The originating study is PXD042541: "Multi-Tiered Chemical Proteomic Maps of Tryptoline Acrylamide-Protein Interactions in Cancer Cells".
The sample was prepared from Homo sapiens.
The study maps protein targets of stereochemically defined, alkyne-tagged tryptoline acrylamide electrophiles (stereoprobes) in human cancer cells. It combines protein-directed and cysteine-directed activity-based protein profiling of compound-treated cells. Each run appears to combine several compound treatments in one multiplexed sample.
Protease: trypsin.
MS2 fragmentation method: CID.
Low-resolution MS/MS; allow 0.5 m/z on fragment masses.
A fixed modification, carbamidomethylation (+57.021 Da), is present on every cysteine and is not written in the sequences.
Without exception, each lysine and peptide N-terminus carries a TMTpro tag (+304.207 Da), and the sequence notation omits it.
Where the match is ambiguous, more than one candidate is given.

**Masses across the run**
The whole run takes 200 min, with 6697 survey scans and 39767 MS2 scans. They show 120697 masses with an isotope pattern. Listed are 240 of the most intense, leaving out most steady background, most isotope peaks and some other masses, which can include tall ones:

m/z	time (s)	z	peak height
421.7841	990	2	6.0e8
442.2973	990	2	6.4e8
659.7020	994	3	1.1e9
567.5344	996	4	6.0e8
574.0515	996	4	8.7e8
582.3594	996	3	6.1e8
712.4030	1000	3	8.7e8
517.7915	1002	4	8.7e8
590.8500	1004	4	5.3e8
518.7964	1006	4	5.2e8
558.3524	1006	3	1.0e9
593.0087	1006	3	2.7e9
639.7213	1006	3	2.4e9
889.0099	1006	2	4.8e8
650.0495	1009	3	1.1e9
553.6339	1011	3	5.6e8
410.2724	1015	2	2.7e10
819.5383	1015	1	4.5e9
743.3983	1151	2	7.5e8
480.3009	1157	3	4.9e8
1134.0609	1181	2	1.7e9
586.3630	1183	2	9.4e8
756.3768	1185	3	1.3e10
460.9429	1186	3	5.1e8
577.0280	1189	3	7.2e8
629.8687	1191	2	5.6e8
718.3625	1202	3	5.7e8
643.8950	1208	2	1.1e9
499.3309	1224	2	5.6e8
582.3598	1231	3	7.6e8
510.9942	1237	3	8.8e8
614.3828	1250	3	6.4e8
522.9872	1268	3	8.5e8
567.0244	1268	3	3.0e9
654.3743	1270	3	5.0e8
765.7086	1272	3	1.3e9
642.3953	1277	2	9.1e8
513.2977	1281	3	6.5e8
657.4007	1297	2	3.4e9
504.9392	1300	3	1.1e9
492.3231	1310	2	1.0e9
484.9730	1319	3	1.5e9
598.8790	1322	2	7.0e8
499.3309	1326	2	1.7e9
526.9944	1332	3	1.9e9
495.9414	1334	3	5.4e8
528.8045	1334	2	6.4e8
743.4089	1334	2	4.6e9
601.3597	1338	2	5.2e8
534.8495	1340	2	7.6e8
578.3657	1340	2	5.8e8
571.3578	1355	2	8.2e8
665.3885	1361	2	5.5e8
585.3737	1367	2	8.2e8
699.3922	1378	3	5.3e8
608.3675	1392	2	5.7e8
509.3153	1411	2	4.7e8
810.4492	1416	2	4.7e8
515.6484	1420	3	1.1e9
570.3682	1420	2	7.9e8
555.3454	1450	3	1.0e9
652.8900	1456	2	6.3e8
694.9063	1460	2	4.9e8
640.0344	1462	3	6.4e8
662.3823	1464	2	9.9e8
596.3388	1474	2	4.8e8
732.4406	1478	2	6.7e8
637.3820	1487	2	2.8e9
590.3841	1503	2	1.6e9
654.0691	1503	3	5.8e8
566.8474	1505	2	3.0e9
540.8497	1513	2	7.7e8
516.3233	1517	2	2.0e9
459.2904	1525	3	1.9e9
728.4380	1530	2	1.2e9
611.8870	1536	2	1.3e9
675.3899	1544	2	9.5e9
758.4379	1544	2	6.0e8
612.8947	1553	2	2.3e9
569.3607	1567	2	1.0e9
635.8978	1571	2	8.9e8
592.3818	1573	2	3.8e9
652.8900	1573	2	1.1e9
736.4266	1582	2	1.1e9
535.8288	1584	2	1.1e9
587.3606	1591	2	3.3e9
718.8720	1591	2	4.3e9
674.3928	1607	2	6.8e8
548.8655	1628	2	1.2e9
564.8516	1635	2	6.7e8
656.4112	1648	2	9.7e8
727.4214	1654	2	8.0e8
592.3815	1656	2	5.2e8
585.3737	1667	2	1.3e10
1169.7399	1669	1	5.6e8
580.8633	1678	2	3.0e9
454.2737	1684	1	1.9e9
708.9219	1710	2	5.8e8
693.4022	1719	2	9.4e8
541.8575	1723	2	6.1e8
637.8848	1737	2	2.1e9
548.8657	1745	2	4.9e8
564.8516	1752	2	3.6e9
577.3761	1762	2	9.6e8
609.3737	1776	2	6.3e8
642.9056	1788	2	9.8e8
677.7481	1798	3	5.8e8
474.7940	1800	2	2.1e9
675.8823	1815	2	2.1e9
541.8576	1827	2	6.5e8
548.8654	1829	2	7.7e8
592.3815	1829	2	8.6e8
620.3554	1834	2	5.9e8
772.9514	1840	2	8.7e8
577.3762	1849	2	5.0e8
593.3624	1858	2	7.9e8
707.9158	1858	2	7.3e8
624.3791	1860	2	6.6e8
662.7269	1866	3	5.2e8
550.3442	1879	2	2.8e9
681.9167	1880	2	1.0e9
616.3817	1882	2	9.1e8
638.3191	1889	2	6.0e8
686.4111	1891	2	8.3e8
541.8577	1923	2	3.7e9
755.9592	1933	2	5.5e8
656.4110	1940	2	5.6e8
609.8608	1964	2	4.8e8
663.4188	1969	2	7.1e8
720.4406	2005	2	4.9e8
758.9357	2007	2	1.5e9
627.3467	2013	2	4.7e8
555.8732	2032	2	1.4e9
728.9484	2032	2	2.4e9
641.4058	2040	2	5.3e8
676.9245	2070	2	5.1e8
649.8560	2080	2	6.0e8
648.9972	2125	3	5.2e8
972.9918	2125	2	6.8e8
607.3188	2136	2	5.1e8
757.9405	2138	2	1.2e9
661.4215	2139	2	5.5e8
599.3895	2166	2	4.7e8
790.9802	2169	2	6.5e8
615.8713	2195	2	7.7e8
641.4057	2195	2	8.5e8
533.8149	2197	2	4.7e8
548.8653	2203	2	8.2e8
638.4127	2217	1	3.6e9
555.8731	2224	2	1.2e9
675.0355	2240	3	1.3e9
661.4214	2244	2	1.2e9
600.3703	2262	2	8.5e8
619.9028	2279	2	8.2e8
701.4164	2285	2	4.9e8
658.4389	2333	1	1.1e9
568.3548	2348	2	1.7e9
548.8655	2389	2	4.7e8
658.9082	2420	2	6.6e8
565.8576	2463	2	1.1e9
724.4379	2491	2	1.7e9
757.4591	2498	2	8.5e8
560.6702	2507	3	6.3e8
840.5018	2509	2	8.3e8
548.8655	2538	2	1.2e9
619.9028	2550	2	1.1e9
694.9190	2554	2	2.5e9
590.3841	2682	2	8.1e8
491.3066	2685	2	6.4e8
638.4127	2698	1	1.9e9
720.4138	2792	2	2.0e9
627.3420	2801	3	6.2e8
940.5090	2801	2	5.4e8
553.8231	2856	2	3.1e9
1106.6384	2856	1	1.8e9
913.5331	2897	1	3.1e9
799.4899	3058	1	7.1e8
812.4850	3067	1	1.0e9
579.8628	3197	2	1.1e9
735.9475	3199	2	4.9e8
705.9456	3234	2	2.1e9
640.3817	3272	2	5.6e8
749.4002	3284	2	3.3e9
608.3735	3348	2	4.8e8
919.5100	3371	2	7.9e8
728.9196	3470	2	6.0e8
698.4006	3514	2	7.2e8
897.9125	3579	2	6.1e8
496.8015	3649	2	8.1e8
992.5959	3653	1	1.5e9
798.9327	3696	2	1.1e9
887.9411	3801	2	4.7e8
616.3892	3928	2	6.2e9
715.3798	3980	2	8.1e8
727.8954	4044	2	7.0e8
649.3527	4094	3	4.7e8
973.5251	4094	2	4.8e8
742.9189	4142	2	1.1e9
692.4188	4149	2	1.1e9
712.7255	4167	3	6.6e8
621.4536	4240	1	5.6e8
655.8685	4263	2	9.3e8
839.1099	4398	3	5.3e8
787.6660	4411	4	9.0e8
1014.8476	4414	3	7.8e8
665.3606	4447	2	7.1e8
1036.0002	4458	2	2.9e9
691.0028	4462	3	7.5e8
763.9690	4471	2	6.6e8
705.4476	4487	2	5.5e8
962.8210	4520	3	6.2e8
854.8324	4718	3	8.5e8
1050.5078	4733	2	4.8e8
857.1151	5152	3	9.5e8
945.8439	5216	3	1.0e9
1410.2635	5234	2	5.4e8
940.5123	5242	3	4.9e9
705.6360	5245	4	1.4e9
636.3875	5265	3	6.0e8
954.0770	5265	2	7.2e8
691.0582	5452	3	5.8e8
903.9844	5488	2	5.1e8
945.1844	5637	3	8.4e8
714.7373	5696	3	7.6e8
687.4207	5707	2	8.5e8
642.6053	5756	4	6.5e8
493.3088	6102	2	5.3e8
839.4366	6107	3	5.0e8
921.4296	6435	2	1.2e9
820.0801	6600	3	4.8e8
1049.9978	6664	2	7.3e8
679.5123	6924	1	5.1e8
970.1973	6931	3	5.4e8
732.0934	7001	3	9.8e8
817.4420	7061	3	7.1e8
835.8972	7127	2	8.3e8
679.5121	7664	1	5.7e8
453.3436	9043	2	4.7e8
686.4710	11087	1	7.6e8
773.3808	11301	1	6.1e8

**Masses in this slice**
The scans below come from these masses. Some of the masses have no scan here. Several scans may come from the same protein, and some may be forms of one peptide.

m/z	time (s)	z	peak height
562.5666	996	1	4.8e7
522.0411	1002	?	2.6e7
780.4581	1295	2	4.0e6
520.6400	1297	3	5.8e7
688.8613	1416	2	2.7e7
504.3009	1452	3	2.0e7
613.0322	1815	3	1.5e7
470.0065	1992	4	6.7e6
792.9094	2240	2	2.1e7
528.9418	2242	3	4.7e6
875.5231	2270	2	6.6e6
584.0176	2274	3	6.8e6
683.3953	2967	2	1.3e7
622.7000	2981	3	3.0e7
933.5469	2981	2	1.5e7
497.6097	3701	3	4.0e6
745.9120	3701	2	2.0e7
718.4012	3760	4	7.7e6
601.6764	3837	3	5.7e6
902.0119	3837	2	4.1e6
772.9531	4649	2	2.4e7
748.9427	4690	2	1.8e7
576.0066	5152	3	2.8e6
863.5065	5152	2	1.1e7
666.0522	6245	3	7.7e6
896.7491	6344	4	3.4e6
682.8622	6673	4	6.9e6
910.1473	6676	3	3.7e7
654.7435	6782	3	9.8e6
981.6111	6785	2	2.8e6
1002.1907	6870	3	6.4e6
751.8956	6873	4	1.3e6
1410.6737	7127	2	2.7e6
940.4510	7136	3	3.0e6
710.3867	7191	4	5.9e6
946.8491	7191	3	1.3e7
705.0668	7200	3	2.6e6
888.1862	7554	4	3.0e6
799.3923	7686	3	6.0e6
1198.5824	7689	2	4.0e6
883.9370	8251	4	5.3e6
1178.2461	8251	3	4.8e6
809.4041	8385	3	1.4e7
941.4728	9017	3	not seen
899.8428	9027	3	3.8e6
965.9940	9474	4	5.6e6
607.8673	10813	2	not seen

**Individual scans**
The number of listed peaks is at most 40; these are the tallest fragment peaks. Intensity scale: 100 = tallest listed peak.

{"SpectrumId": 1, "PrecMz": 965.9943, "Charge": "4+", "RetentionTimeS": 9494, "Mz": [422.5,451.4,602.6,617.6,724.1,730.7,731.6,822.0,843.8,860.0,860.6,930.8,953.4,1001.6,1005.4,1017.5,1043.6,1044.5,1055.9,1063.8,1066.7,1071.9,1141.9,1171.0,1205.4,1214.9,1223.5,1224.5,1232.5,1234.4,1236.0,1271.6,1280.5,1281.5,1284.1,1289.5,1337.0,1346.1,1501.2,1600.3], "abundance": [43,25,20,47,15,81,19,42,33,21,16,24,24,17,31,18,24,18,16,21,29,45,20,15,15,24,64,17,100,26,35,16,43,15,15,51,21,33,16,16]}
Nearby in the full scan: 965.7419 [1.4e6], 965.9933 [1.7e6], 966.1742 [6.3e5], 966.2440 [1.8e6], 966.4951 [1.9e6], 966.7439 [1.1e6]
Candidates, best first:
* ALQLILDVLNPETSEDENDRVVVTDDSDERR selected as M+1 (confidence 70%)
* ALQLILDVLNPETSEDEN[+0.9840]DRVVVTDDSDERR (confidence 15%)
* ALQLILDVLN[+0.9840]PETSEDENDRVVVTDDSDERR (confidence 5%)
Deamidation and a 13C precursor both add about 1 Da.
Fragment matches, assuming the first: 1232.5 [y21++]; 730.7 [b4]; 1289.5 [y22++]; 617.6 [b3]; 1071.9 [b7]; 422.5 [b5++]; 822.0 [y21+++]; 1346.1 [y23++]; 843.8 [b5]; 930.8 [y24+++]; 1337.0 [y23-H2O++]; 860.0 [y22+++]; 602.6 [y15+++]; 731.6 [b4 isotope]; 1600.3 [b26++]; 1171.0 [b8]; 724.1 [y12++]; 1284.1 [b9]

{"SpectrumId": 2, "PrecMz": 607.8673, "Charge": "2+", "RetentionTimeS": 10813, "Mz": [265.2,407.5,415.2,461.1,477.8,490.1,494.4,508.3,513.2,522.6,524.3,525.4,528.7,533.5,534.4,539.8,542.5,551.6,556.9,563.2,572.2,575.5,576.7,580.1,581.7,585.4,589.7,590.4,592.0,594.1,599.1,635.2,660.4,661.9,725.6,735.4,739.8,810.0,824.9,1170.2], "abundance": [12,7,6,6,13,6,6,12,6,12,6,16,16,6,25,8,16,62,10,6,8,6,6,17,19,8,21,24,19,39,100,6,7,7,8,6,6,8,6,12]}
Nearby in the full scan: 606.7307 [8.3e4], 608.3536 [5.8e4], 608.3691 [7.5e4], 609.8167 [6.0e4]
Candidates, best first: no peptide assigned

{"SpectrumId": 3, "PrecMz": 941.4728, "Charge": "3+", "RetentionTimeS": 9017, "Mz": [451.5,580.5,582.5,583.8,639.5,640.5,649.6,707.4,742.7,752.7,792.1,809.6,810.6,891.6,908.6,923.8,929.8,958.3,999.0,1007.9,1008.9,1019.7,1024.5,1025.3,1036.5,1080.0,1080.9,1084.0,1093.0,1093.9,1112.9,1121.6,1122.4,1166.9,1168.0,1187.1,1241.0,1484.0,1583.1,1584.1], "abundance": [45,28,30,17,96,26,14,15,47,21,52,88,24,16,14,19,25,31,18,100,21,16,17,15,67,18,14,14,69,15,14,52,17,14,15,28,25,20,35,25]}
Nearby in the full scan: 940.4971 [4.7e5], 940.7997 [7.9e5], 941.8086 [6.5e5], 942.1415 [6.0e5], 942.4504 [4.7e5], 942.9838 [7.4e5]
Candidates, best first:
* AASVQEEFMDAVCDGVGLGMK (confidence 99%)
Fragment matches: 1007.9 [b16++]; 639.5 [y3]; 809.6 [y5]; 1093.0 [b18++]; 792.1 [b12++]; 742.7 [b11++]; 451.5 [y1]; 1583.1 [b12]; 958.3 [b15++]; 582.5 [y2]; 640.5 [y3 isotope]; 929.8 [b14++]; 1241.0 [y9]; 1584.1 [b12 isotope]; 810.6 [y5 isotope]; 752.7 [y4]; 1484.0 [b11]; 891.6 [y6-NH3]; 1019.7 [b7]; 1084.0 [b18-H2O++]; 649.6 [b9++]; 908.6 [y6]; 1166.9 [b8]

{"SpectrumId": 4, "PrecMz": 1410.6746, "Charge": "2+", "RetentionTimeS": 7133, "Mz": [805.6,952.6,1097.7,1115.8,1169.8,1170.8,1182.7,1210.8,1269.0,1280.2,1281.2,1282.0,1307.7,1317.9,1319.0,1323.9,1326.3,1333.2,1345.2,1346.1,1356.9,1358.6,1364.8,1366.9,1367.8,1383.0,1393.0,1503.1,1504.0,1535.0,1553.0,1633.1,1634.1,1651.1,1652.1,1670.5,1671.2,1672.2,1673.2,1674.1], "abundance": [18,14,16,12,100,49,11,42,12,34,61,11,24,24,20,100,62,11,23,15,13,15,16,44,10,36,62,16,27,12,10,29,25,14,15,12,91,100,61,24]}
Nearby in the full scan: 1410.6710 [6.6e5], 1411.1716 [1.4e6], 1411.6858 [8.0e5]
Candidates, best first:
* NLASDFYSDFSVPSTSVGSYESR selected as M+1 (confidence 90%)
Fragment matches: 1169.8 [y11]; 1170.8 [y11 isotope]; 1633.1 [b12-H2O]; 1634.1 [b12-H2O isotope]; 1317.9 [b9]; 1319.0 [b9 isotope]; 805.6 [b5]; 1503.1 [y14]; 1097.7 [b7-H2O]; 1652.1 [b12 isotope]; 952.6 [b6]; 1651.1 [b12]; 1535.0 [b11-NH3]; 1115.8 [b7]; 1269.0 [y12]

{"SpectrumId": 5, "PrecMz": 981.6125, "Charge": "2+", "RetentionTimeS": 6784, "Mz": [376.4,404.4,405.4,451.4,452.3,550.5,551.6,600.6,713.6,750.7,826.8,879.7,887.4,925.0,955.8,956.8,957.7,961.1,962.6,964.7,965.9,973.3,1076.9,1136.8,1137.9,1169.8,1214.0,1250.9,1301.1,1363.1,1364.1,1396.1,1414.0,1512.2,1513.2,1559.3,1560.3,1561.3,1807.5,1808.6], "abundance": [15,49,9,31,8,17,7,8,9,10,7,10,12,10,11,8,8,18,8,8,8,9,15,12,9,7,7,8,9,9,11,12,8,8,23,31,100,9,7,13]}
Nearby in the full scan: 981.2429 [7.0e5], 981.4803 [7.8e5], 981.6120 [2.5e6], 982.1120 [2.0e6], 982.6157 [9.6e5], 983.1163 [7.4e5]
Candidates, best first:
* VPVLLEEQSIVK (confidence 99%)
Fragment matches: 404.4 [b1]; 451.4 [y1]; 1559.3 [y11]; 550.5 [y2]; 376.4 [a1]; 1396.1 [b10-NH3]; 1136.8 [y7]; 955.8 [b6]; 750.7 [y4]; 405.4 [b1 isotope]; 1137.9 [y7 isotope]; 1363.1 [y9]; 713.6 [b4]; 1512.2 [b11]; 452.3 [y1 isotope]; 600.6 [b3]; 956.8 [b6 isotope]; 551.6 [y2 isotope]; 826.8 [b5]

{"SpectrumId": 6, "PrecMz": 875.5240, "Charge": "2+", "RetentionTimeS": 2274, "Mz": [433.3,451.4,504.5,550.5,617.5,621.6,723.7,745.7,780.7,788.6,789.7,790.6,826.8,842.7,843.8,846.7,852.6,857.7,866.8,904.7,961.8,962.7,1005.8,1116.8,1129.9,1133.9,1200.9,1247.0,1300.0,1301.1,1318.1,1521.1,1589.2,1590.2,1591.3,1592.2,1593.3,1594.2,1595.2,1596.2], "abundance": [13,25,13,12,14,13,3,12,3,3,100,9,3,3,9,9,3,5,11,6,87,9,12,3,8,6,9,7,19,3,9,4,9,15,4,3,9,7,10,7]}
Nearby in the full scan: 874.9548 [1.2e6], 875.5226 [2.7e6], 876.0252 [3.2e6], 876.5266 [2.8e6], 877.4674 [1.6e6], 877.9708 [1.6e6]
Candidates, best first:
* QALQTDPAAVK (confidence 99%)
Fragment matches: 789.7 [y5]; 961.8 [b6]; 451.4 [y1]; 1300.0 [b10]; 617.5 [b3]; 433.3 [b1]; 504.5 [b2]; 621.6 [y3]; 550.5 [y2]; 1005.8 [y7]; 745.7 [b4]; 866.8 [precursor-H2O++]; 790.6 [y5 isotope]; 846.7 [b5]; 1200.9 [b9]; 962.7 [b6 isotope]; 1318.1 [y10]; 1129.9 [b8]; 1247.0 [y9]; 1133.9 [y8]; 904.7 [y6]; 1116.8 [y8-NH3]; 1301.1 [b10 isotope]

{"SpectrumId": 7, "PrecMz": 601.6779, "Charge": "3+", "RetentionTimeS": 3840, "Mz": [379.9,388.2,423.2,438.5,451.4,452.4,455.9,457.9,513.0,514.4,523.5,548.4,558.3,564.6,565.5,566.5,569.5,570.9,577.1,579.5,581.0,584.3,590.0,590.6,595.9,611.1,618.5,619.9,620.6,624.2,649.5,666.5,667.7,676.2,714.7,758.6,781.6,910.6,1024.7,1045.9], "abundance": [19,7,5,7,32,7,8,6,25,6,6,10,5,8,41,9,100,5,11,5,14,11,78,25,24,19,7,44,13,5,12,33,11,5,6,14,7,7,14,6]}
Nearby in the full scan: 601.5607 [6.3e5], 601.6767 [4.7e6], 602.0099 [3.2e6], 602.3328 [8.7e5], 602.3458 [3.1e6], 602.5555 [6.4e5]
Candidates, best first:
* LAEYENLTNK (confidence 99%)
Fragment matches: 569.5 [b7++]; 619.9 [b8++]; 565.5 [y2]; 666.5 [y3]; 451.4 [y1]; 590.6 [a3]; 513.0 [b6++]; 595.9 [precursor-H2O+++]; 611.1 [b8-H2O++]; 1024.7 [b6]; 649.5 [y3-NH3 or y8-NH3++]; 667.7 [y3 isotope]; 548.4 [y2-NH3]; 566.5 [y2 isotope]; 455.9 [b5++]; 618.5 [b3]; 781.6 [b4]; 910.6 [b5]; 438.5 [y5-H2O++]; 452.4 [y1 isotope]

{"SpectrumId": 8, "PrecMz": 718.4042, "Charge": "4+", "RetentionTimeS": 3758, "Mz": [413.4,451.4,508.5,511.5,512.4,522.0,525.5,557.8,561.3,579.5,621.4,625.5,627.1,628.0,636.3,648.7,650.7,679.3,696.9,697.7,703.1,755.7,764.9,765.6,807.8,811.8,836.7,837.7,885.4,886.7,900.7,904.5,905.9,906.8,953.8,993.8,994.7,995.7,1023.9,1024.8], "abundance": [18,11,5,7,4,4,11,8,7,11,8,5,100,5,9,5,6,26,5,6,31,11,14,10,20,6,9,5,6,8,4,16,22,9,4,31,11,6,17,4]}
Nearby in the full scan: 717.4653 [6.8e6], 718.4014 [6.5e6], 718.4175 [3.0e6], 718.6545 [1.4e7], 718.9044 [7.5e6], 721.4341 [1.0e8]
Candidates, best first:
* ITETEDPVKFHEAWQK (confidence 99%)
Fragment matches: 627.1 [y10+++]; 703.1 [b13+++]; 993.8 [b6]; 679.3 [b12+++]; 807.8 [b15+++]; 764.9 [b14+++]; 579.5 [y2]; 451.4 [y1]; 994.7 [b6 isotope]; 765.6 [y3]; 836.7 [y4]; 636.3 [b11+++]; 811.8 [b9++]; 885.4 [b10++]; 625.5 [y7++]; 648.7 [b3]; 837.7 [y4 isotope]; 953.8 [b11++]

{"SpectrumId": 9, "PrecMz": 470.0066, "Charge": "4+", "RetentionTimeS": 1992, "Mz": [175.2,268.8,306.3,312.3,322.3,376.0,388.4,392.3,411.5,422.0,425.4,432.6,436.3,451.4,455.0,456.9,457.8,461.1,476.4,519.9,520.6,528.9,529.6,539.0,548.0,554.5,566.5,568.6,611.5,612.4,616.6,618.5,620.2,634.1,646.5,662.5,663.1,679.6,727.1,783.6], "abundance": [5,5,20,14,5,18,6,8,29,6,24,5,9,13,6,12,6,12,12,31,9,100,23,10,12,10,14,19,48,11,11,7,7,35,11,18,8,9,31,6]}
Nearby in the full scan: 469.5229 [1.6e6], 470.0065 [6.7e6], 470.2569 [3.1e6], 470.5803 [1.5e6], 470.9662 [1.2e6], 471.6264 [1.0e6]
Candidates, best first:
* MPLHEGSPLGELHR (confidence 99%)
Fragment matches: 528.9 [b7++]; 611.5 [y5]; 634.1 [b9++]; 727.1 [b11++]; 519.9 [b7-H2O++]; 411.5 [y7++ or y11+++]; 425.4 [y3]; 306.3 [y5++]; 568.6 [b8-H2O++ or b13+++]; 662.5 [b10++]; 312.3 [y2]; 548.0 [y10++]; 456.9 [b5++]; 646.5 [b3]; 616.6 [y11++]; 612.4 [y5 isotope]; 539.0 [y10-H2O++]; 554.5 [y4]; 436.3 [b1]; 392.3 [b4++]; 618.5 [a3]; 455.0 [y8++]; 175.2 [y1]

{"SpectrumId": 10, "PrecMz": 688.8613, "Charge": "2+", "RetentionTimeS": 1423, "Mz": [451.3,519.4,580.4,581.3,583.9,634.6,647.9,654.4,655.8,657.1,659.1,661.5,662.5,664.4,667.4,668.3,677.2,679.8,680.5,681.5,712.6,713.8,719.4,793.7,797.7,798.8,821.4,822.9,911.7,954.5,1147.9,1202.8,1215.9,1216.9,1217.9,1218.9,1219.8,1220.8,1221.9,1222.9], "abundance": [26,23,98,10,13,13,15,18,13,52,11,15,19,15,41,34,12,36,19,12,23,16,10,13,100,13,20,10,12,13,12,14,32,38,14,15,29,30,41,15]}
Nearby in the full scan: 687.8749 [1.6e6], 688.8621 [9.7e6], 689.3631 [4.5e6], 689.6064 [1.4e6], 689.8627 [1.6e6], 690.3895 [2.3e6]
Candidates, best first:
* TLYDNYQR (confidence 90%)
Fragment matches: 797.7 [b4]; 580.4 [y4]; 679.8 [precursor-H2O++]; 519.4 [b2]; 654.4 [a3]; 664.4 [b3-H2O]; 1202.8 [b7]; 798.8 [b4 isotope]; 954.5 [y7-NH3]; 911.7 [b5]; 581.3 [y4 isotope]

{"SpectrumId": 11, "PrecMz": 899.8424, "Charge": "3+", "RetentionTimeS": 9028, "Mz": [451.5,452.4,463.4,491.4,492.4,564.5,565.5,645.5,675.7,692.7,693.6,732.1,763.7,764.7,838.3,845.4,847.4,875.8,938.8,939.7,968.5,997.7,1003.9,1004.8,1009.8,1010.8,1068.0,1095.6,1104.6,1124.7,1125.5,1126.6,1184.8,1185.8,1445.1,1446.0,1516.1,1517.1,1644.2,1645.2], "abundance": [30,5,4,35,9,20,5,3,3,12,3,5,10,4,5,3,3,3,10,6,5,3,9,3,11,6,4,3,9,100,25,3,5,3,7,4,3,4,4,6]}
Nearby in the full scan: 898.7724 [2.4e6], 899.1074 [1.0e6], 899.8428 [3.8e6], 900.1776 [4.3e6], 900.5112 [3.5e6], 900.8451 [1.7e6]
Candidates, best first:
* WPGPPVAPDQLETLEAQLK (confidence 90%)
Fragment matches: 491.4 [b1]; 451.5 [y1]; 564.5 [y2]; 692.7 [y3]; 1009.8 [b7]; 763.7 [y4]; 938.8 [b6]; 1104.6 [y18++]; 1003.9 [b16++]; 492.4 [b1 isotope]; 939.7 [b6 isotope]; 1010.8 [b7 isotope]; 838.3 [b13-H2O++]; 565.5 [y2 isotope]; 452.4 [y1 isotope]; 732.1 [b11++]; 463.4 [a1]; 1068.0 [b17++]; 764.7 [y4 isotope]; 847.4 [b13++]; 845.4 [y12++]; 645.5 [b3]; 693.6 [y3 isotope]

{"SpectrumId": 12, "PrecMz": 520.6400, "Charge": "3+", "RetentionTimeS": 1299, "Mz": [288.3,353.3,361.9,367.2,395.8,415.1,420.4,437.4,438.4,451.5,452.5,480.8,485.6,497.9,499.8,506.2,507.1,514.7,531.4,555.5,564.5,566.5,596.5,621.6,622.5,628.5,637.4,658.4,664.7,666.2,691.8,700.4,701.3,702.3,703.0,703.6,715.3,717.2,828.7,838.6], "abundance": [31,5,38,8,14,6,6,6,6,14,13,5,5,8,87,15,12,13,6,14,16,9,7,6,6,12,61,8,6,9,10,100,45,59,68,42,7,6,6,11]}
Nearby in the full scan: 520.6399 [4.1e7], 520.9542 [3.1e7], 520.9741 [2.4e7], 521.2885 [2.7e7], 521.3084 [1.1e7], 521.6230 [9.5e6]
Candidates, best first:
* AFVTDRDK (confidence 90%)
Fragment matches: 555.5 [b7++]; 451.5 [y1]; 395.8 [y7+++]; 514.7 [precursor-H2O+++]; 838.6 [b5]; 566.5 [y2]; 497.9 [b6++]; 622.5 [b3]

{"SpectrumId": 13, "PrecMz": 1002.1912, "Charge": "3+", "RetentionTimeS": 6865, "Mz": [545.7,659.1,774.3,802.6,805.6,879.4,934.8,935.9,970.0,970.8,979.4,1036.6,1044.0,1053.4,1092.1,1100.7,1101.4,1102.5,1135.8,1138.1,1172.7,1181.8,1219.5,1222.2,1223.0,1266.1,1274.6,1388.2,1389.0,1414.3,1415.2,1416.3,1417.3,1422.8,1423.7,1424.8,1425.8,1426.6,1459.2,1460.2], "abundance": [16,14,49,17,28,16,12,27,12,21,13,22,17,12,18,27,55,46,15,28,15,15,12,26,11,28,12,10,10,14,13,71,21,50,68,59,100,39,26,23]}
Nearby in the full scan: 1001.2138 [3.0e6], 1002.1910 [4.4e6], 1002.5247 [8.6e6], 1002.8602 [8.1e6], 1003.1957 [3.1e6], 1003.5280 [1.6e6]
Candidates, best first:
* GLSGGEERPETEPLLSFVASVSPADR (confidence 90%)
Fragment matches: 774.3 [b12++]; 805.6 [b6]; 935.9 [b15++]; 1100.7 [y20++]; 1459.2 [y14]; 1460.2 [y14 isotope]; 802.6 [y8]; 1044.0 [b17-H2O++]; 879.4 [b14++]; 1135.8 [y11]; 659.1 [b10++]; 979.4 [b16++]; 1274.6 [b22++]; 934.8 [b7]

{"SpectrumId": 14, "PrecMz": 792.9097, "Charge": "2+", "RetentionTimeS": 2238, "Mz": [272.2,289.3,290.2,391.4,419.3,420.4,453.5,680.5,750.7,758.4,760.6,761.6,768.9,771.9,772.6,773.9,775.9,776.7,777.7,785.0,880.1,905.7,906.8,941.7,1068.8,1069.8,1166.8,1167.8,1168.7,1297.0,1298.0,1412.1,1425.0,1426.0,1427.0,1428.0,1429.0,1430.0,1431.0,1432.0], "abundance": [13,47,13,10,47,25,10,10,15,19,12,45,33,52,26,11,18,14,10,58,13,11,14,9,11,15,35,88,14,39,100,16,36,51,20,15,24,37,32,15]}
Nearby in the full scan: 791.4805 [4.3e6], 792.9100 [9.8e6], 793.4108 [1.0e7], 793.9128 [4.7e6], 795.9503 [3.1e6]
Candidates, best first:
* NPQNFYLDNR (confidence 99%)
Fragment matches: 419.3 [b1]; 289.3 [y2]; 1297.0 [b8]; 1166.8 [y9]; 758.4 [b4]; 1069.8 [y8]; 272.2 [y2-NH3]; 1068.8 [b6]; 905.7 [b5]; 680.5 [y5]; 391.4 [a1]; 941.7 [y7]

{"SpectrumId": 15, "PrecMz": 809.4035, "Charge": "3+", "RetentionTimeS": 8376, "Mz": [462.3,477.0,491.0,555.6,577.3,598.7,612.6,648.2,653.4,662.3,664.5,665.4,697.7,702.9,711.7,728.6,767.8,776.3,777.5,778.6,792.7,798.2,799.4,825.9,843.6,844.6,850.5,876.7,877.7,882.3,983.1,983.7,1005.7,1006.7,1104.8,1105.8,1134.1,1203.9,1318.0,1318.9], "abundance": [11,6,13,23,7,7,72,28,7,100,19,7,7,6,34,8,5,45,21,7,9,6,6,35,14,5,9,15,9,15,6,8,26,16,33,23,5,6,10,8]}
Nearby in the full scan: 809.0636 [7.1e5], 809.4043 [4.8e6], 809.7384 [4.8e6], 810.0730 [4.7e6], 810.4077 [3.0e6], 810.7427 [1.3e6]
Candidates, best first:
* FFEDHENVVEVLSDWTR (confidence 99%)
Fragment matches: 662.3 [b8++]; 612.6 [b7++]; 776.3 [b10++]; 825.9 [b11++]; 711.7 [b9++]; 1104.8 [y9]; 1005.7 [y8]; 555.6 [b6++]; 1105.8 [y9 isotope]; 664.5 [y5]; 1006.7 [y8 isotope]; 882.3 [b12++]; 876.7 [y7]; 843.6 [b4]; 491.0 [b5++]; 462.3 [y3]; 1318.0 [y11]; 792.7 [y13++]; 877.7 [y7 isotope]; 728.6 [b3]; 1318.9 [y11 isotope]; 665.4 [y5 isotope]; 577.3 [y4]; 983.1 [b14++]; 1203.9 [y10]; 844.6 [b4 isotope]

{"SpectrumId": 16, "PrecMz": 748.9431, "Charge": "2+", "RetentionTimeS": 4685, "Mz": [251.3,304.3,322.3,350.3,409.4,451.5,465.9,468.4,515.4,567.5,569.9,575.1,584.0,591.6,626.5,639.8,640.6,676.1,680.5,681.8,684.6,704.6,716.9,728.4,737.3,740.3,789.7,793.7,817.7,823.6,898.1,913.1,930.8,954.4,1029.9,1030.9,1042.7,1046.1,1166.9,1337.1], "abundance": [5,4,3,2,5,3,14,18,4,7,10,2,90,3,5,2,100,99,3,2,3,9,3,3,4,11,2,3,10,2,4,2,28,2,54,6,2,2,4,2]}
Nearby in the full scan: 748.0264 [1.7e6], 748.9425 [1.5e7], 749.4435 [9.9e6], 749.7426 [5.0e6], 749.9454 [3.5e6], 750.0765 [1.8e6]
Candidates, best first:
* GENVLLVHLAQ (confidence 99%)
Fragment matches: 640.6 [b9++]; 676.1 [b10++]; 584.0 [b8++]; 1029.9 [b7]; 930.8 [b6]; 468.4 [y4]; 740.3 [precursor-H2O++]; 817.7 [b5]; 704.6 [b4]; 567.5 [y5]; 1030.9 [b7 isotope]; 1166.9 [b8]; 793.7 [y7]; 680.5 [y6]; 451.5 [y4-NH3]; 789.7 [a5]

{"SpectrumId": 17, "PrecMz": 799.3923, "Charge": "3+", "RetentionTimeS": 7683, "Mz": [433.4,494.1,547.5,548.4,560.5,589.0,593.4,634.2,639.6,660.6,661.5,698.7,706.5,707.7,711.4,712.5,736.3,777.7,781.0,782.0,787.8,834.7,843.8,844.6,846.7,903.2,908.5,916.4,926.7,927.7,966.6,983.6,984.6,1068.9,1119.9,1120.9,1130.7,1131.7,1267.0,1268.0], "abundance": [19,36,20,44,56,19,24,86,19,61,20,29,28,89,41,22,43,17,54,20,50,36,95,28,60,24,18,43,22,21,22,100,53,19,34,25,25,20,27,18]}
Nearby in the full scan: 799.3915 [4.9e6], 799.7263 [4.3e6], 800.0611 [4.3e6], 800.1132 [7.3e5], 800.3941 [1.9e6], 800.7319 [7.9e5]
Candidates, best first:
* ELIGSSLDFFGQSYDEER (confidence 99%)
Fragment matches: 983.6 [y8]; 843.8 [b13++]; 707.7 [b10++]; 634.2 [b9++]; 660.6 [b3]; 984.6 [y8 isotope]; 548.4 [y4]; 736.3 [b11++]; 711.4 [y5]; 834.7 [b13-H2O++]; 1119.9 [b8]; 698.7 [b10-H2O++]; 1267.0 [b9]; 1120.9 [b8 isotope]; 1130.7 [y9]; 926.7 [y7]; 712.5 [y5 isotope]; 966.6 [y8-NH3]; 1131.7 [y9 isotope]; 547.5 [b2]; 661.5 [b3 isotope]; 433.4 [y3]; 639.6 [y10++]; 908.5 [y7-H2O]; 1268.0 [b9 isotope]

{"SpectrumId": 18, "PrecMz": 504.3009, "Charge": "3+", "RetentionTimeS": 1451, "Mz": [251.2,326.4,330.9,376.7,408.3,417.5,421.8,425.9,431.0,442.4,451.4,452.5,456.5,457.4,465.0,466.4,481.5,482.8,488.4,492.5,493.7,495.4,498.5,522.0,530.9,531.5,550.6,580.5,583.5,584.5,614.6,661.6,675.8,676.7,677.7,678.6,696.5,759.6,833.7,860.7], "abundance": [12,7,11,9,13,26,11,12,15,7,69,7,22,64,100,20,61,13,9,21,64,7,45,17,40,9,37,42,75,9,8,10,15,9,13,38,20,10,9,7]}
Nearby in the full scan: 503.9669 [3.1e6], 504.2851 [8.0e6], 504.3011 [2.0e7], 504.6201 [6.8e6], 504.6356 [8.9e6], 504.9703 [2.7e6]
Candidates, best first:
* YDLHQVK (confidence 99%)
Fragment matches: 465.0 [y5++]; 583.5 [b2]; 451.4 [y1]; 481.5 [b5++]; 498.5 [precursor-H2O+++]; 530.9 [b6++]; 678.6 [y3]; 550.6 [y2]; 417.5 [b4++]; 696.5 [b3]; 522.0 [b6-H2O++]; 408.3 [y4++ or b4-H2O++]; 661.6 [y3-NH3]; 584.5 [b2 isotope]; 833.7 [b4]; 452.5 [y1 isotope]

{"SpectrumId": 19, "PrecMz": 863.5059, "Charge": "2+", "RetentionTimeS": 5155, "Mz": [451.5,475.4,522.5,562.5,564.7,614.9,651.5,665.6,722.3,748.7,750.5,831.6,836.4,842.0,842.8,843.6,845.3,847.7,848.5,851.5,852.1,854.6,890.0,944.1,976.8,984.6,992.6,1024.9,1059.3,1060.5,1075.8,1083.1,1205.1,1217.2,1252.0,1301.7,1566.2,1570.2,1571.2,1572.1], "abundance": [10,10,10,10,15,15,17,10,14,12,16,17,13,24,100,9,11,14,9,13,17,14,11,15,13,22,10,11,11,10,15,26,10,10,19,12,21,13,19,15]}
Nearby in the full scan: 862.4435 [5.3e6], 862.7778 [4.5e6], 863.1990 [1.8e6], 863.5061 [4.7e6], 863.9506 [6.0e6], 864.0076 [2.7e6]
Candidates, best first:
* GISWVEVEAK (confidence 99%)
Fragment matches: 1252.0 [y8]; 651.5 [y3]; 750.5 [y4]; 1075.8 [b7]; 847.7 [b5]; 854.6 [precursor-H2O++]; 976.8 [b6]; 748.7 [b4]; 1205.1 [b8]; 562.5 [b3]; 451.5 [y1]; 522.5 [y2]; 475.4 [b2]

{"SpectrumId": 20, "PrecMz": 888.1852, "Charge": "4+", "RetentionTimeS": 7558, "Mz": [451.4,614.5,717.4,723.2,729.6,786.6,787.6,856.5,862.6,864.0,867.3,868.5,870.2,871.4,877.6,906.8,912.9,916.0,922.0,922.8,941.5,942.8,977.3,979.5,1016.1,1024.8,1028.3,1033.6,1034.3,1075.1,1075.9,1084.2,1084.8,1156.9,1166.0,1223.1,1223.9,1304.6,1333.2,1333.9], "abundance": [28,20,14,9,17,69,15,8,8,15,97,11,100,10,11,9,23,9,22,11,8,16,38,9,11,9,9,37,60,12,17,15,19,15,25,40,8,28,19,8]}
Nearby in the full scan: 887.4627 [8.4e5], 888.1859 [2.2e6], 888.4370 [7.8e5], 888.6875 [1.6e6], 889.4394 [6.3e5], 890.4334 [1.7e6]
Candidates, best first:
* TM[+15.9949]VGFGPEDDHFVAELTYN[+0.9840]YGVGDYK (confidence 40%)
* none of these (confidence 60%)
Fragment matches: 786.6 [y4]; 1223.1 [b19++]; 977.3 [b15++]; 1033.6 [b16++]; 1304.6 [b20++]; 451.4 [y1]; 1166.0 [b18++]; 912.9 [b14++]; 614.5 [y2]; 1333.2 [b21++]; 729.6 [y3]; 787.6 [y4 isotope]; 1156.9 [b18-H2O++]; 864.0 [y12++]; 1084.2 [b17++]; 1024.8 [b16-H2O++]; 856.5 [b5]

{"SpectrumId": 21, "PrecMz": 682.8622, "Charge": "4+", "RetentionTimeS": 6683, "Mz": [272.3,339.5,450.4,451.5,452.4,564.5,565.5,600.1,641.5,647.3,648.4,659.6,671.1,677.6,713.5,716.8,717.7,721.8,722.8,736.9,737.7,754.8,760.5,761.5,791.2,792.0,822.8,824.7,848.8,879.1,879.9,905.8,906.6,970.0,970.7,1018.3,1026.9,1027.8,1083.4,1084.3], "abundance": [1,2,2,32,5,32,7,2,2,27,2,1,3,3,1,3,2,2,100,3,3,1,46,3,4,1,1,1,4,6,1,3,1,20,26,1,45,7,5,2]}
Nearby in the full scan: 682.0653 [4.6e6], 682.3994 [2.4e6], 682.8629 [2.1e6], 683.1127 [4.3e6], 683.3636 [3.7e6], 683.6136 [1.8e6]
Candidates, best first:
* GQFNFDHPDAFDNELILK (confidence 99%)
Fragment matches: 1026.9 [b15++]; 451.5 [y1]; 564.5 [y2]; 970.0 [b14++]; 565.5 [y2 isotope]; 452.4 [y1 isotope]; 1083.4 [b16++]; 791.2 [b11++]; 848.8 [b12++]; 905.8 [b13++]; 677.6 [y3]; 339.5 [y3++]

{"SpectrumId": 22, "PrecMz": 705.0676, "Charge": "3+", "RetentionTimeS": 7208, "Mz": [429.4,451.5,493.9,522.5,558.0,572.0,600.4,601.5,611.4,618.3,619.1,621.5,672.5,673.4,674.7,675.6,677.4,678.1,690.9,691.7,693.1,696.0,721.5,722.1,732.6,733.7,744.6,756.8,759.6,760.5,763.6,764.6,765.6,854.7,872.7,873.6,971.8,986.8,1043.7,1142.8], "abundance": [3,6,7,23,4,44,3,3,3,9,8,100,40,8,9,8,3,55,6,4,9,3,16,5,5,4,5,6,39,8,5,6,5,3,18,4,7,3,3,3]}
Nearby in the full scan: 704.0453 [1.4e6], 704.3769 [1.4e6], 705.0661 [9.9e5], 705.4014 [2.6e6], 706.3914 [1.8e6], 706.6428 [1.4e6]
Candidates, best first:
* PQDVLEGVVLSPSLEAR (confidence 90%)
Fragment matches: 621.5 [b9++]; 678.1 [b10++]; 572.0 [b8++]; 672.5 [y6]; 759.6 [y7]; 522.5 [b7++]; 872.7 [y8]; 721.5 [b11++]; 673.4 [y6 isotope]; 760.5 [y7 isotope]; 971.8 [y9]; 744.6 [b4]; 873.6 [y8 isotope]; 1043.7 [b7]; 1142.8 [b8]; 986.8 [b6]; 854.7 [y8-H2O]

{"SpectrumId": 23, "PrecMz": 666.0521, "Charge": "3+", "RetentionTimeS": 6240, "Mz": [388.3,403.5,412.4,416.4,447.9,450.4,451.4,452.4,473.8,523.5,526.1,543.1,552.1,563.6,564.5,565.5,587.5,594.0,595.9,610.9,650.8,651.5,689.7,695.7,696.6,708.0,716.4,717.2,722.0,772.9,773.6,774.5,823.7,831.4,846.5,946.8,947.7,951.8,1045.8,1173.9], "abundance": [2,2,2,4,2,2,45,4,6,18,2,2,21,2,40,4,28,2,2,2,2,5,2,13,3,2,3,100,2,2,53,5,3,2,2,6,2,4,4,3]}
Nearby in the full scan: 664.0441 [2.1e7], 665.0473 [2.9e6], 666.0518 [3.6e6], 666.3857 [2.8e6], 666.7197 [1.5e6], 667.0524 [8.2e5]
Candidates, best first:
* ALAEAADVGAQMIK (confidence 99%)
Fragment matches: 717.2 [b12++]; 773.6 [b13++]; 451.4 [y1]; 564.5 [y2]; 587.5 [b10++]; 552.1 [b9++]; 523.5 [b8++]; 695.7 [y3]; 946.8 [b7]; 651.5 [b11++]; 1045.8 [b8]; 416.4 [b6++]; 452.4 [y1 isotope]; 565.5 [y2 isotope]; 951.8 [y6]; 823.7 [y4]; 696.6 [y3 isotope]; 1173.9 [b10]; 708.0 [b12-H2O++]; 947.7 [b7 isotope]

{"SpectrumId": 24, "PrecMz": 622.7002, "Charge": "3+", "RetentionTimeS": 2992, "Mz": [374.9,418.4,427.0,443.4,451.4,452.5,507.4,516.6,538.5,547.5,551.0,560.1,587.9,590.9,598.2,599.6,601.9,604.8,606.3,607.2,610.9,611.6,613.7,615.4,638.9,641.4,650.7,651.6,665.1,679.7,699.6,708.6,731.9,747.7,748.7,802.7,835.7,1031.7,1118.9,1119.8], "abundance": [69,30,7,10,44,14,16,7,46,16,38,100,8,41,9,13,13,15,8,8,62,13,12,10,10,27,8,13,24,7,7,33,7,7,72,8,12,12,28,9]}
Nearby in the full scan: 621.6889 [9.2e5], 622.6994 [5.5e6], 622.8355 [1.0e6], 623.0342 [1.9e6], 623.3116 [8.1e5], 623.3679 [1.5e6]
Candidates, best first:
* EIPSATQSPISK (confidence 99%)
Fragment matches: 560.1 [b8++]; 748.7 [y4]; 374.9 [y4++]; 538.5 [y2]; 451.4 [y1]; 551.0 [b8-H2O++]; 708.6 [b11++]; 418.4 [y5++]; 1118.9 [b8 or y8-NH3]; 665.1 [b10++]; 547.5 [b2]; 507.4 [b7-H2O++]; 599.6 [b9-H2O++]; 651.6 [y3]; 1031.7 [b7]; 835.7 [y5]; 443.4 [b6-H2O++]; 802.7 [b5]; 516.6 [b7++]; 699.6 [b11-H2O++]

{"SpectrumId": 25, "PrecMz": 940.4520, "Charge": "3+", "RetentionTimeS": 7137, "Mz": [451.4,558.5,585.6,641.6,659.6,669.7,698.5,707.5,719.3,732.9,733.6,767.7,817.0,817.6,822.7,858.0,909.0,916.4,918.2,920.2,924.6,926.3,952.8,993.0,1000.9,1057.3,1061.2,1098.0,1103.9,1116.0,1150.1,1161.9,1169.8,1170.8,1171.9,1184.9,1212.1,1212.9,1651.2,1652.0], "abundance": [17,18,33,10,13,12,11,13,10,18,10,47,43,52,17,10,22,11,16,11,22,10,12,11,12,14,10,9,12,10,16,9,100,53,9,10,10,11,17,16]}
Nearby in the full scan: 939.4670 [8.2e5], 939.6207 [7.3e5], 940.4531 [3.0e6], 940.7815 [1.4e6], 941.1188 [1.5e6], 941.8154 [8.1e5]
Candidates, best first:
* NLASDFYSDFSVPSTSVGSYESR (confidence 60%)
* none of these (confidence 40%)
Fragment matches: 1169.8 [y11]; 1170.8 [y11 isotope]; 767.7 [b11-H2O++]; 817.0 [b12-H2O++]; 585.6 [y11++]; 558.5 [b7++]; 1651.2 [b12]; 918.2 [b14++]; 1652.0 [b12 isotope]; 659.6 [b9++]; 952.8 [b6]; 669.7 [y13-H2O++]; 698.5 [y6]; 1116.0 [b7]; 641.6 [y5]; 1184.9 [b8-H2O]

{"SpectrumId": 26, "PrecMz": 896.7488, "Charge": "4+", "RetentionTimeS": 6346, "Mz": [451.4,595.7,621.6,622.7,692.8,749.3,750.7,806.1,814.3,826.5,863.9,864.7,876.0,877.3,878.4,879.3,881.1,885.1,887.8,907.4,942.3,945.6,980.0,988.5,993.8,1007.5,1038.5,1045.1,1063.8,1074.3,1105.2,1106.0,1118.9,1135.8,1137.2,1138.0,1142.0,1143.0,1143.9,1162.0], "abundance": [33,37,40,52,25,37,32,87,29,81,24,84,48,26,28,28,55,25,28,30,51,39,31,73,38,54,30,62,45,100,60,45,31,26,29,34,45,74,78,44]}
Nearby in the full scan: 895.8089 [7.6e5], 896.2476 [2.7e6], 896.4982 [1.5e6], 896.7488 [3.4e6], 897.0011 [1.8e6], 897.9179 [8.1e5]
Candidates, best first:
* KVSQMN[+0.9840]SLEQELETIHLENEGLK selected as M+1 (confidence 45%)
* KVSQMNSLEQELETIHLENEGLK selected as M+2 (confidence 35%)
* KVSQ[+0.9840]MNSLEQELETIHLENEGLK selected as M+1 (confidence 10%)
Deamidation and a 13C precursor both add about 1 Da.
Fragment matches, assuming the first: 864.7 [y5]; 1143.9 [y17++]; 988.5 [b20+++]; 1007.5 [b21+++]; 1063.8 [b13++]; 621.6 [y3]; 945.6 [b19+++]; 993.8 [y6]; 451.4 [y1]; 750.7 [y4]; 907.4 [b18+++]; 814.3 [b9++]; 878.4 [b10++]; 887.8 [y20+++]

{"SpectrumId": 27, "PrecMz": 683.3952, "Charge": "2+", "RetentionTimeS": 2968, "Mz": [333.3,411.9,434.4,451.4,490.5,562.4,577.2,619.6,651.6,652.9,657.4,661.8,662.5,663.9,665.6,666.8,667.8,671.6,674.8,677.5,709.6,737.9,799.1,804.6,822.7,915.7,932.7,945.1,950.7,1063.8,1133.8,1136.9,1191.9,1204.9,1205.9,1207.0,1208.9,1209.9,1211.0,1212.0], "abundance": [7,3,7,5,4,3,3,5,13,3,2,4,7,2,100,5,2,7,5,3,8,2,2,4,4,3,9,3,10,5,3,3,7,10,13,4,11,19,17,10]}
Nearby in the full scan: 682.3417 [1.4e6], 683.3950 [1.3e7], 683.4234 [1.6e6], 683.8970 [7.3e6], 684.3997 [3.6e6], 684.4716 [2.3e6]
Candidates, best first:
* EQFLQLQR (confidence 90%)
Fragment matches: 950.7 [b5]; 932.7 [y7]; 709.6 [b3]; 434.4 [b1]; 1191.9 [b7]; 1063.8 [b6]; 822.7 [b4]; 562.4 [b2]; 915.7 [y7-NH3]

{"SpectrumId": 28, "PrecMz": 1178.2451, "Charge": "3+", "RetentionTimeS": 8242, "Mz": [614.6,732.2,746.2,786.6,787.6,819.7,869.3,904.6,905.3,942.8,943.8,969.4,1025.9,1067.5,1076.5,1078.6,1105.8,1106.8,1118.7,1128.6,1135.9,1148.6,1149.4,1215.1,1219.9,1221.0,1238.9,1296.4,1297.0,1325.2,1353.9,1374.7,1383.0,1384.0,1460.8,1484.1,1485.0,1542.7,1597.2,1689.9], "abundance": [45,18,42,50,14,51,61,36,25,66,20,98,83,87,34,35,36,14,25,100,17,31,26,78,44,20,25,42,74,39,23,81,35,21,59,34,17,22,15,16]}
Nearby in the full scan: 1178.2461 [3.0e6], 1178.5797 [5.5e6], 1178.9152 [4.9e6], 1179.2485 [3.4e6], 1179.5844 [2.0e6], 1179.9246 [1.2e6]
Candidates, best first:
* TMVGFGPEDDHFVAELTYNYGVGDYK (confidence 99%)
Fragment matches: 969.4 [b15++]; 1025.9 [b16++]; 1215.1 [b19++]; 942.8 [y6]; 869.3 [b13++]; 819.7 [b12++]; 786.6 [y4]; 614.6 [y2]; 1219.9 [y8]; 746.2 [b11++]; 1296.4 [b20++]; 1105.8 [y7]; 904.6 [b14++]; 1383.0 [y9]; 1484.1 [y10]; 1238.9 [b9]; 1353.9 [b10]; 1384.0 [y9 isotope]; 943.8 [y6 isotope]; 1221.0 [y8 isotope]; 1485.0 [y10 isotope]; 1597.2 [y11]; 787.6 [y4 isotope]; 1106.8 [y7 isotope]

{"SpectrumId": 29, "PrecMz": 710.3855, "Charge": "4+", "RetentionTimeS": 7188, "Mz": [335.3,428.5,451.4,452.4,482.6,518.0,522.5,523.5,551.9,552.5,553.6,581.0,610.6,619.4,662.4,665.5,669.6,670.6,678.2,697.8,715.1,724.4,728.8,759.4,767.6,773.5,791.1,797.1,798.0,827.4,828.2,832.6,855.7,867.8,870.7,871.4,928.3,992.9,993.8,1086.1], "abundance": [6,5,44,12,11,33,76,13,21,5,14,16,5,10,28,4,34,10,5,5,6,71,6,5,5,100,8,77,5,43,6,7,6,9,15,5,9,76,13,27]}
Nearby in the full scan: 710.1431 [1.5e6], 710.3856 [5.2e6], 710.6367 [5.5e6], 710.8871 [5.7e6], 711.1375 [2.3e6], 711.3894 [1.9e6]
Candidates, best first:
* LLDDAMAADKSDEWFAK (confidence 99%)
Fragment matches: 992.9 [b13++]; 522.5 [y2]; 451.4 [y1]; 827.4 [b10++]; 669.6 [y3]; 518.0 [b7++]; 870.7 [b11++]; 553.6 [b8++]; 523.5 [y2 isotope]; 452.4 [y1 isotope]; 482.6 [b6++]; 670.6 [y3 isotope]; 928.3 [b12++]; 867.8 [y9++]; 832.6 [b5]; 855.7 [y4]; 335.3 [y3++]; 428.5 [y4++]

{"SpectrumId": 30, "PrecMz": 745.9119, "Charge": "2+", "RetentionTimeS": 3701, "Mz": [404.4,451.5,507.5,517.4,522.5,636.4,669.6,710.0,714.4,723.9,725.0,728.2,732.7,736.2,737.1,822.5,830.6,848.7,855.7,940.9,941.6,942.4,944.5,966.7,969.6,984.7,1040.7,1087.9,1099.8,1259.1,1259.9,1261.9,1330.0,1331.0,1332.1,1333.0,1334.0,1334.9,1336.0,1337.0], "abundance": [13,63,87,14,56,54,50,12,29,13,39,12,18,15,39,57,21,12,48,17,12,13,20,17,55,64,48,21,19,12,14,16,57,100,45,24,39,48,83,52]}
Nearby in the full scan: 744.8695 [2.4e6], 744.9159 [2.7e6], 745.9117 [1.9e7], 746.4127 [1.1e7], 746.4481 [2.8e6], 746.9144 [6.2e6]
Compared with scan 29, the neutral mass is about 1347.70 Da lighter. Shared peaks include scan 29's y1, y2, y3 and y4.
Candidates, best first:
* SDEWFAK (confidence 99%)
Fragment matches: 507.5 [b2]; 984.7 [y5]; 451.5 [y1]; 822.5 [b4]; 522.5 [y2]; 969.6 [b5]; 636.4 [b3]; 669.6 [y3]; 855.7 [y4]; 1040.7 [b6]; 737.1 [precursor-H2O++]; 1099.8 [y6]; 966.7 [y5-H2O]; 941.6 [a5]

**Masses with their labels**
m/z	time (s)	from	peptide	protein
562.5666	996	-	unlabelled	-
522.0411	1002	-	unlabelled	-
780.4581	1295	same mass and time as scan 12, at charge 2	AFVTDRDK	ATAD3B (or a close relative)
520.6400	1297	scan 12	AFVTDRDK	ATAD3B (or a close relative)
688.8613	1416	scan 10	TLYDNYQR	APBB1IP
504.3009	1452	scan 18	YDLHQVK	MYBBP1A
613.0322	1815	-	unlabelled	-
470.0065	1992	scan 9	MPLHEGSPLGELHR	LSM11
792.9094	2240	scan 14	NPQNFYLDNR	APBB1IP
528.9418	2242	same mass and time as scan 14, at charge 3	NPQNFYLDNR	APBB1IP
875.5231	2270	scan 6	QALQTDPAAVK	MYO9B
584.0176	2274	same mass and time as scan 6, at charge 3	QALQTDPAAVK	MYO9B
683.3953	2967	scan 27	EQFLQLQR	NIN
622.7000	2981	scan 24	EIPSATQSPISK	MYBBP1A
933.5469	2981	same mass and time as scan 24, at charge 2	EIPSATQSPISK	MYBBP1A
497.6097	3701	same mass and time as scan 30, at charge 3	SDEWFAK	GLOD4
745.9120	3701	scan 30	SDEWFAK	GLOD4
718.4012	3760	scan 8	ITETEDPVKFHEAWQK	CTPS2
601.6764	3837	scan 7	LAEYENLTNK	NIN
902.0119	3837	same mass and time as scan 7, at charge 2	LAEYENLTNK	NIN
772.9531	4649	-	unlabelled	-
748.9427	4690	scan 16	GENVLLVHLAQ	LSM11
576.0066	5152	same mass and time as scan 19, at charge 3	GISWVEVEAK	TTF1
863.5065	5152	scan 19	GISWVEVEAK	TTF1
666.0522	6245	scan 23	ALAEAADVGAQMIK	TUT1
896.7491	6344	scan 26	KVSQMN[+0.9840]SLEQELETIHLENEGLK selected as M+1 (uncertain)	NIN
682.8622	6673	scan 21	GQFNFDHPDAFDNELILK	UCK2
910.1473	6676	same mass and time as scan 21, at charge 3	GQFNFDHPDAFDNELILK	UCK2
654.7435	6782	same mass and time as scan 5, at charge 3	VPVLLEEQSIVK	CTPS2
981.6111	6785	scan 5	VPVLLEEQSIVK	CTPS2
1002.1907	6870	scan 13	GLSGGEERPETEPLLSFVASVSPADR	TUT1
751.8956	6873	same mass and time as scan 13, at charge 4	GLSGGEERPETEPLLSFVASVSPADR	TUT1
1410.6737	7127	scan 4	NLASDFYSDFSVPSTSVGSYESR selected as M+1	KIF14
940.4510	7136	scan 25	NLASDFYSDFSVPSTSVGSYESR (uncertain)	KIF14, if the peptide is right
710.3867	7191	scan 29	LLDDAMAADKSDEWFAK	GLOD4
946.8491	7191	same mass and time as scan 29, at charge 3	LLDDAMAADKSDEWFAK	GLOD4
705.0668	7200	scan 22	PQDVLEGVVLSPSLEAR	ATAD3B (or a close relative)
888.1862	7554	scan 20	TM[+15.9949]VGFGPEDDHFVAELTYN[+0.9840]YGVGDYK (only a guess)	GLOD4, if the peptide is right
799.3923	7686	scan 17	ELIGSSLDFFGQSYDEER	KIF14
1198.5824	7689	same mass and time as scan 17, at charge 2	ELIGSSLDFFGQSYDEER	KIF14
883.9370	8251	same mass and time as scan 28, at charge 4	TMVGFGPEDDHFVAELTYNYGVGDYK	GLOD4
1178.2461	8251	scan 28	TMVGFGPEDDHFVAELTYNYGVGDYK	GLOD4
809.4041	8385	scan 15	FFEDHENVVEVLSDWTR	APBB1IP
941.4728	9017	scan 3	AASVQEEFMDAVCDGVGLGMK	KIF14
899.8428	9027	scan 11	WPGPPVAPDQLETLEAQLK	PALD1
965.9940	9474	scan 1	ALQLILDVLNPETSEDENDRVVVTDDSDERR selected as M+1 (uncertain)	MYBBP1A
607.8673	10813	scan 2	unlabelled	-

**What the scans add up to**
- Scans 1, 18 and 24: 3 peptides of Myb-binding protein 1A (MYBBP1A, Q9BQG0). These scans cover residues 119-125, 685-715 and 1156-1167 of its 1328 residues.
- Scans 3, 4 and 17: 3 peptides of Kinesin-like protein KIF14 (KIF14, Q15058). These scans cover residues 1244-1261, 1406-1426 and 1540-1562 of its 1648 residues. Scan 25 may belong here too.
- Scans 5 and 8: 2 peptides of CTP synthase 2 (CTPS2, Q9NRF8). These scans cover residues 253-264 and 345-360 of its 586 residues.
- Scans 7, 26 and 27: 3 peptides of Ninein (NIN, Q8N4C6). These scans cover residues 494-503, 1925-1947 and 1992-1999 of its 2090 residues.
- Scans 9 and 16: 2 peptides of U7 snRNA-associated Sm-like protein LSm11 (LSM11, P83369). These scans cover residues 148-161 and 350-360 of its 360 residues.
- Scans 10, 14 and 15: 3 peptides of Amyloid beta A4 precursor protein-binding family B member 1-interacting protein (APBB1IP, Q7Z5R6). These scans cover residues 233-249, 269-278 and 422-429 of its 666 residues.
- Scans 12 and 22: 2 peptides of ATPase family AAA domain-containing protein 3B (ATAD3B, Q5T9A4). These scans cover residues 239-246 and 311-327 of its 648 residues. Each could also come from a close relative.
- Scans 13 and 23: 2 peptides of Speckle targeted PIP5K1A-regulated poly(A) polymerase (TUT1, Q9H6E5). These scans cover residues 152-165 and 816-841 of its 874 residues.
- Scans 28, 29 and 30: 3 peptides of Glyoxalase domain-containing protein 4 (GLOD4, Q9HC38). These scans cover residues 71-96 and 289-305 of its 313 residues. Scan 20 may belong here too.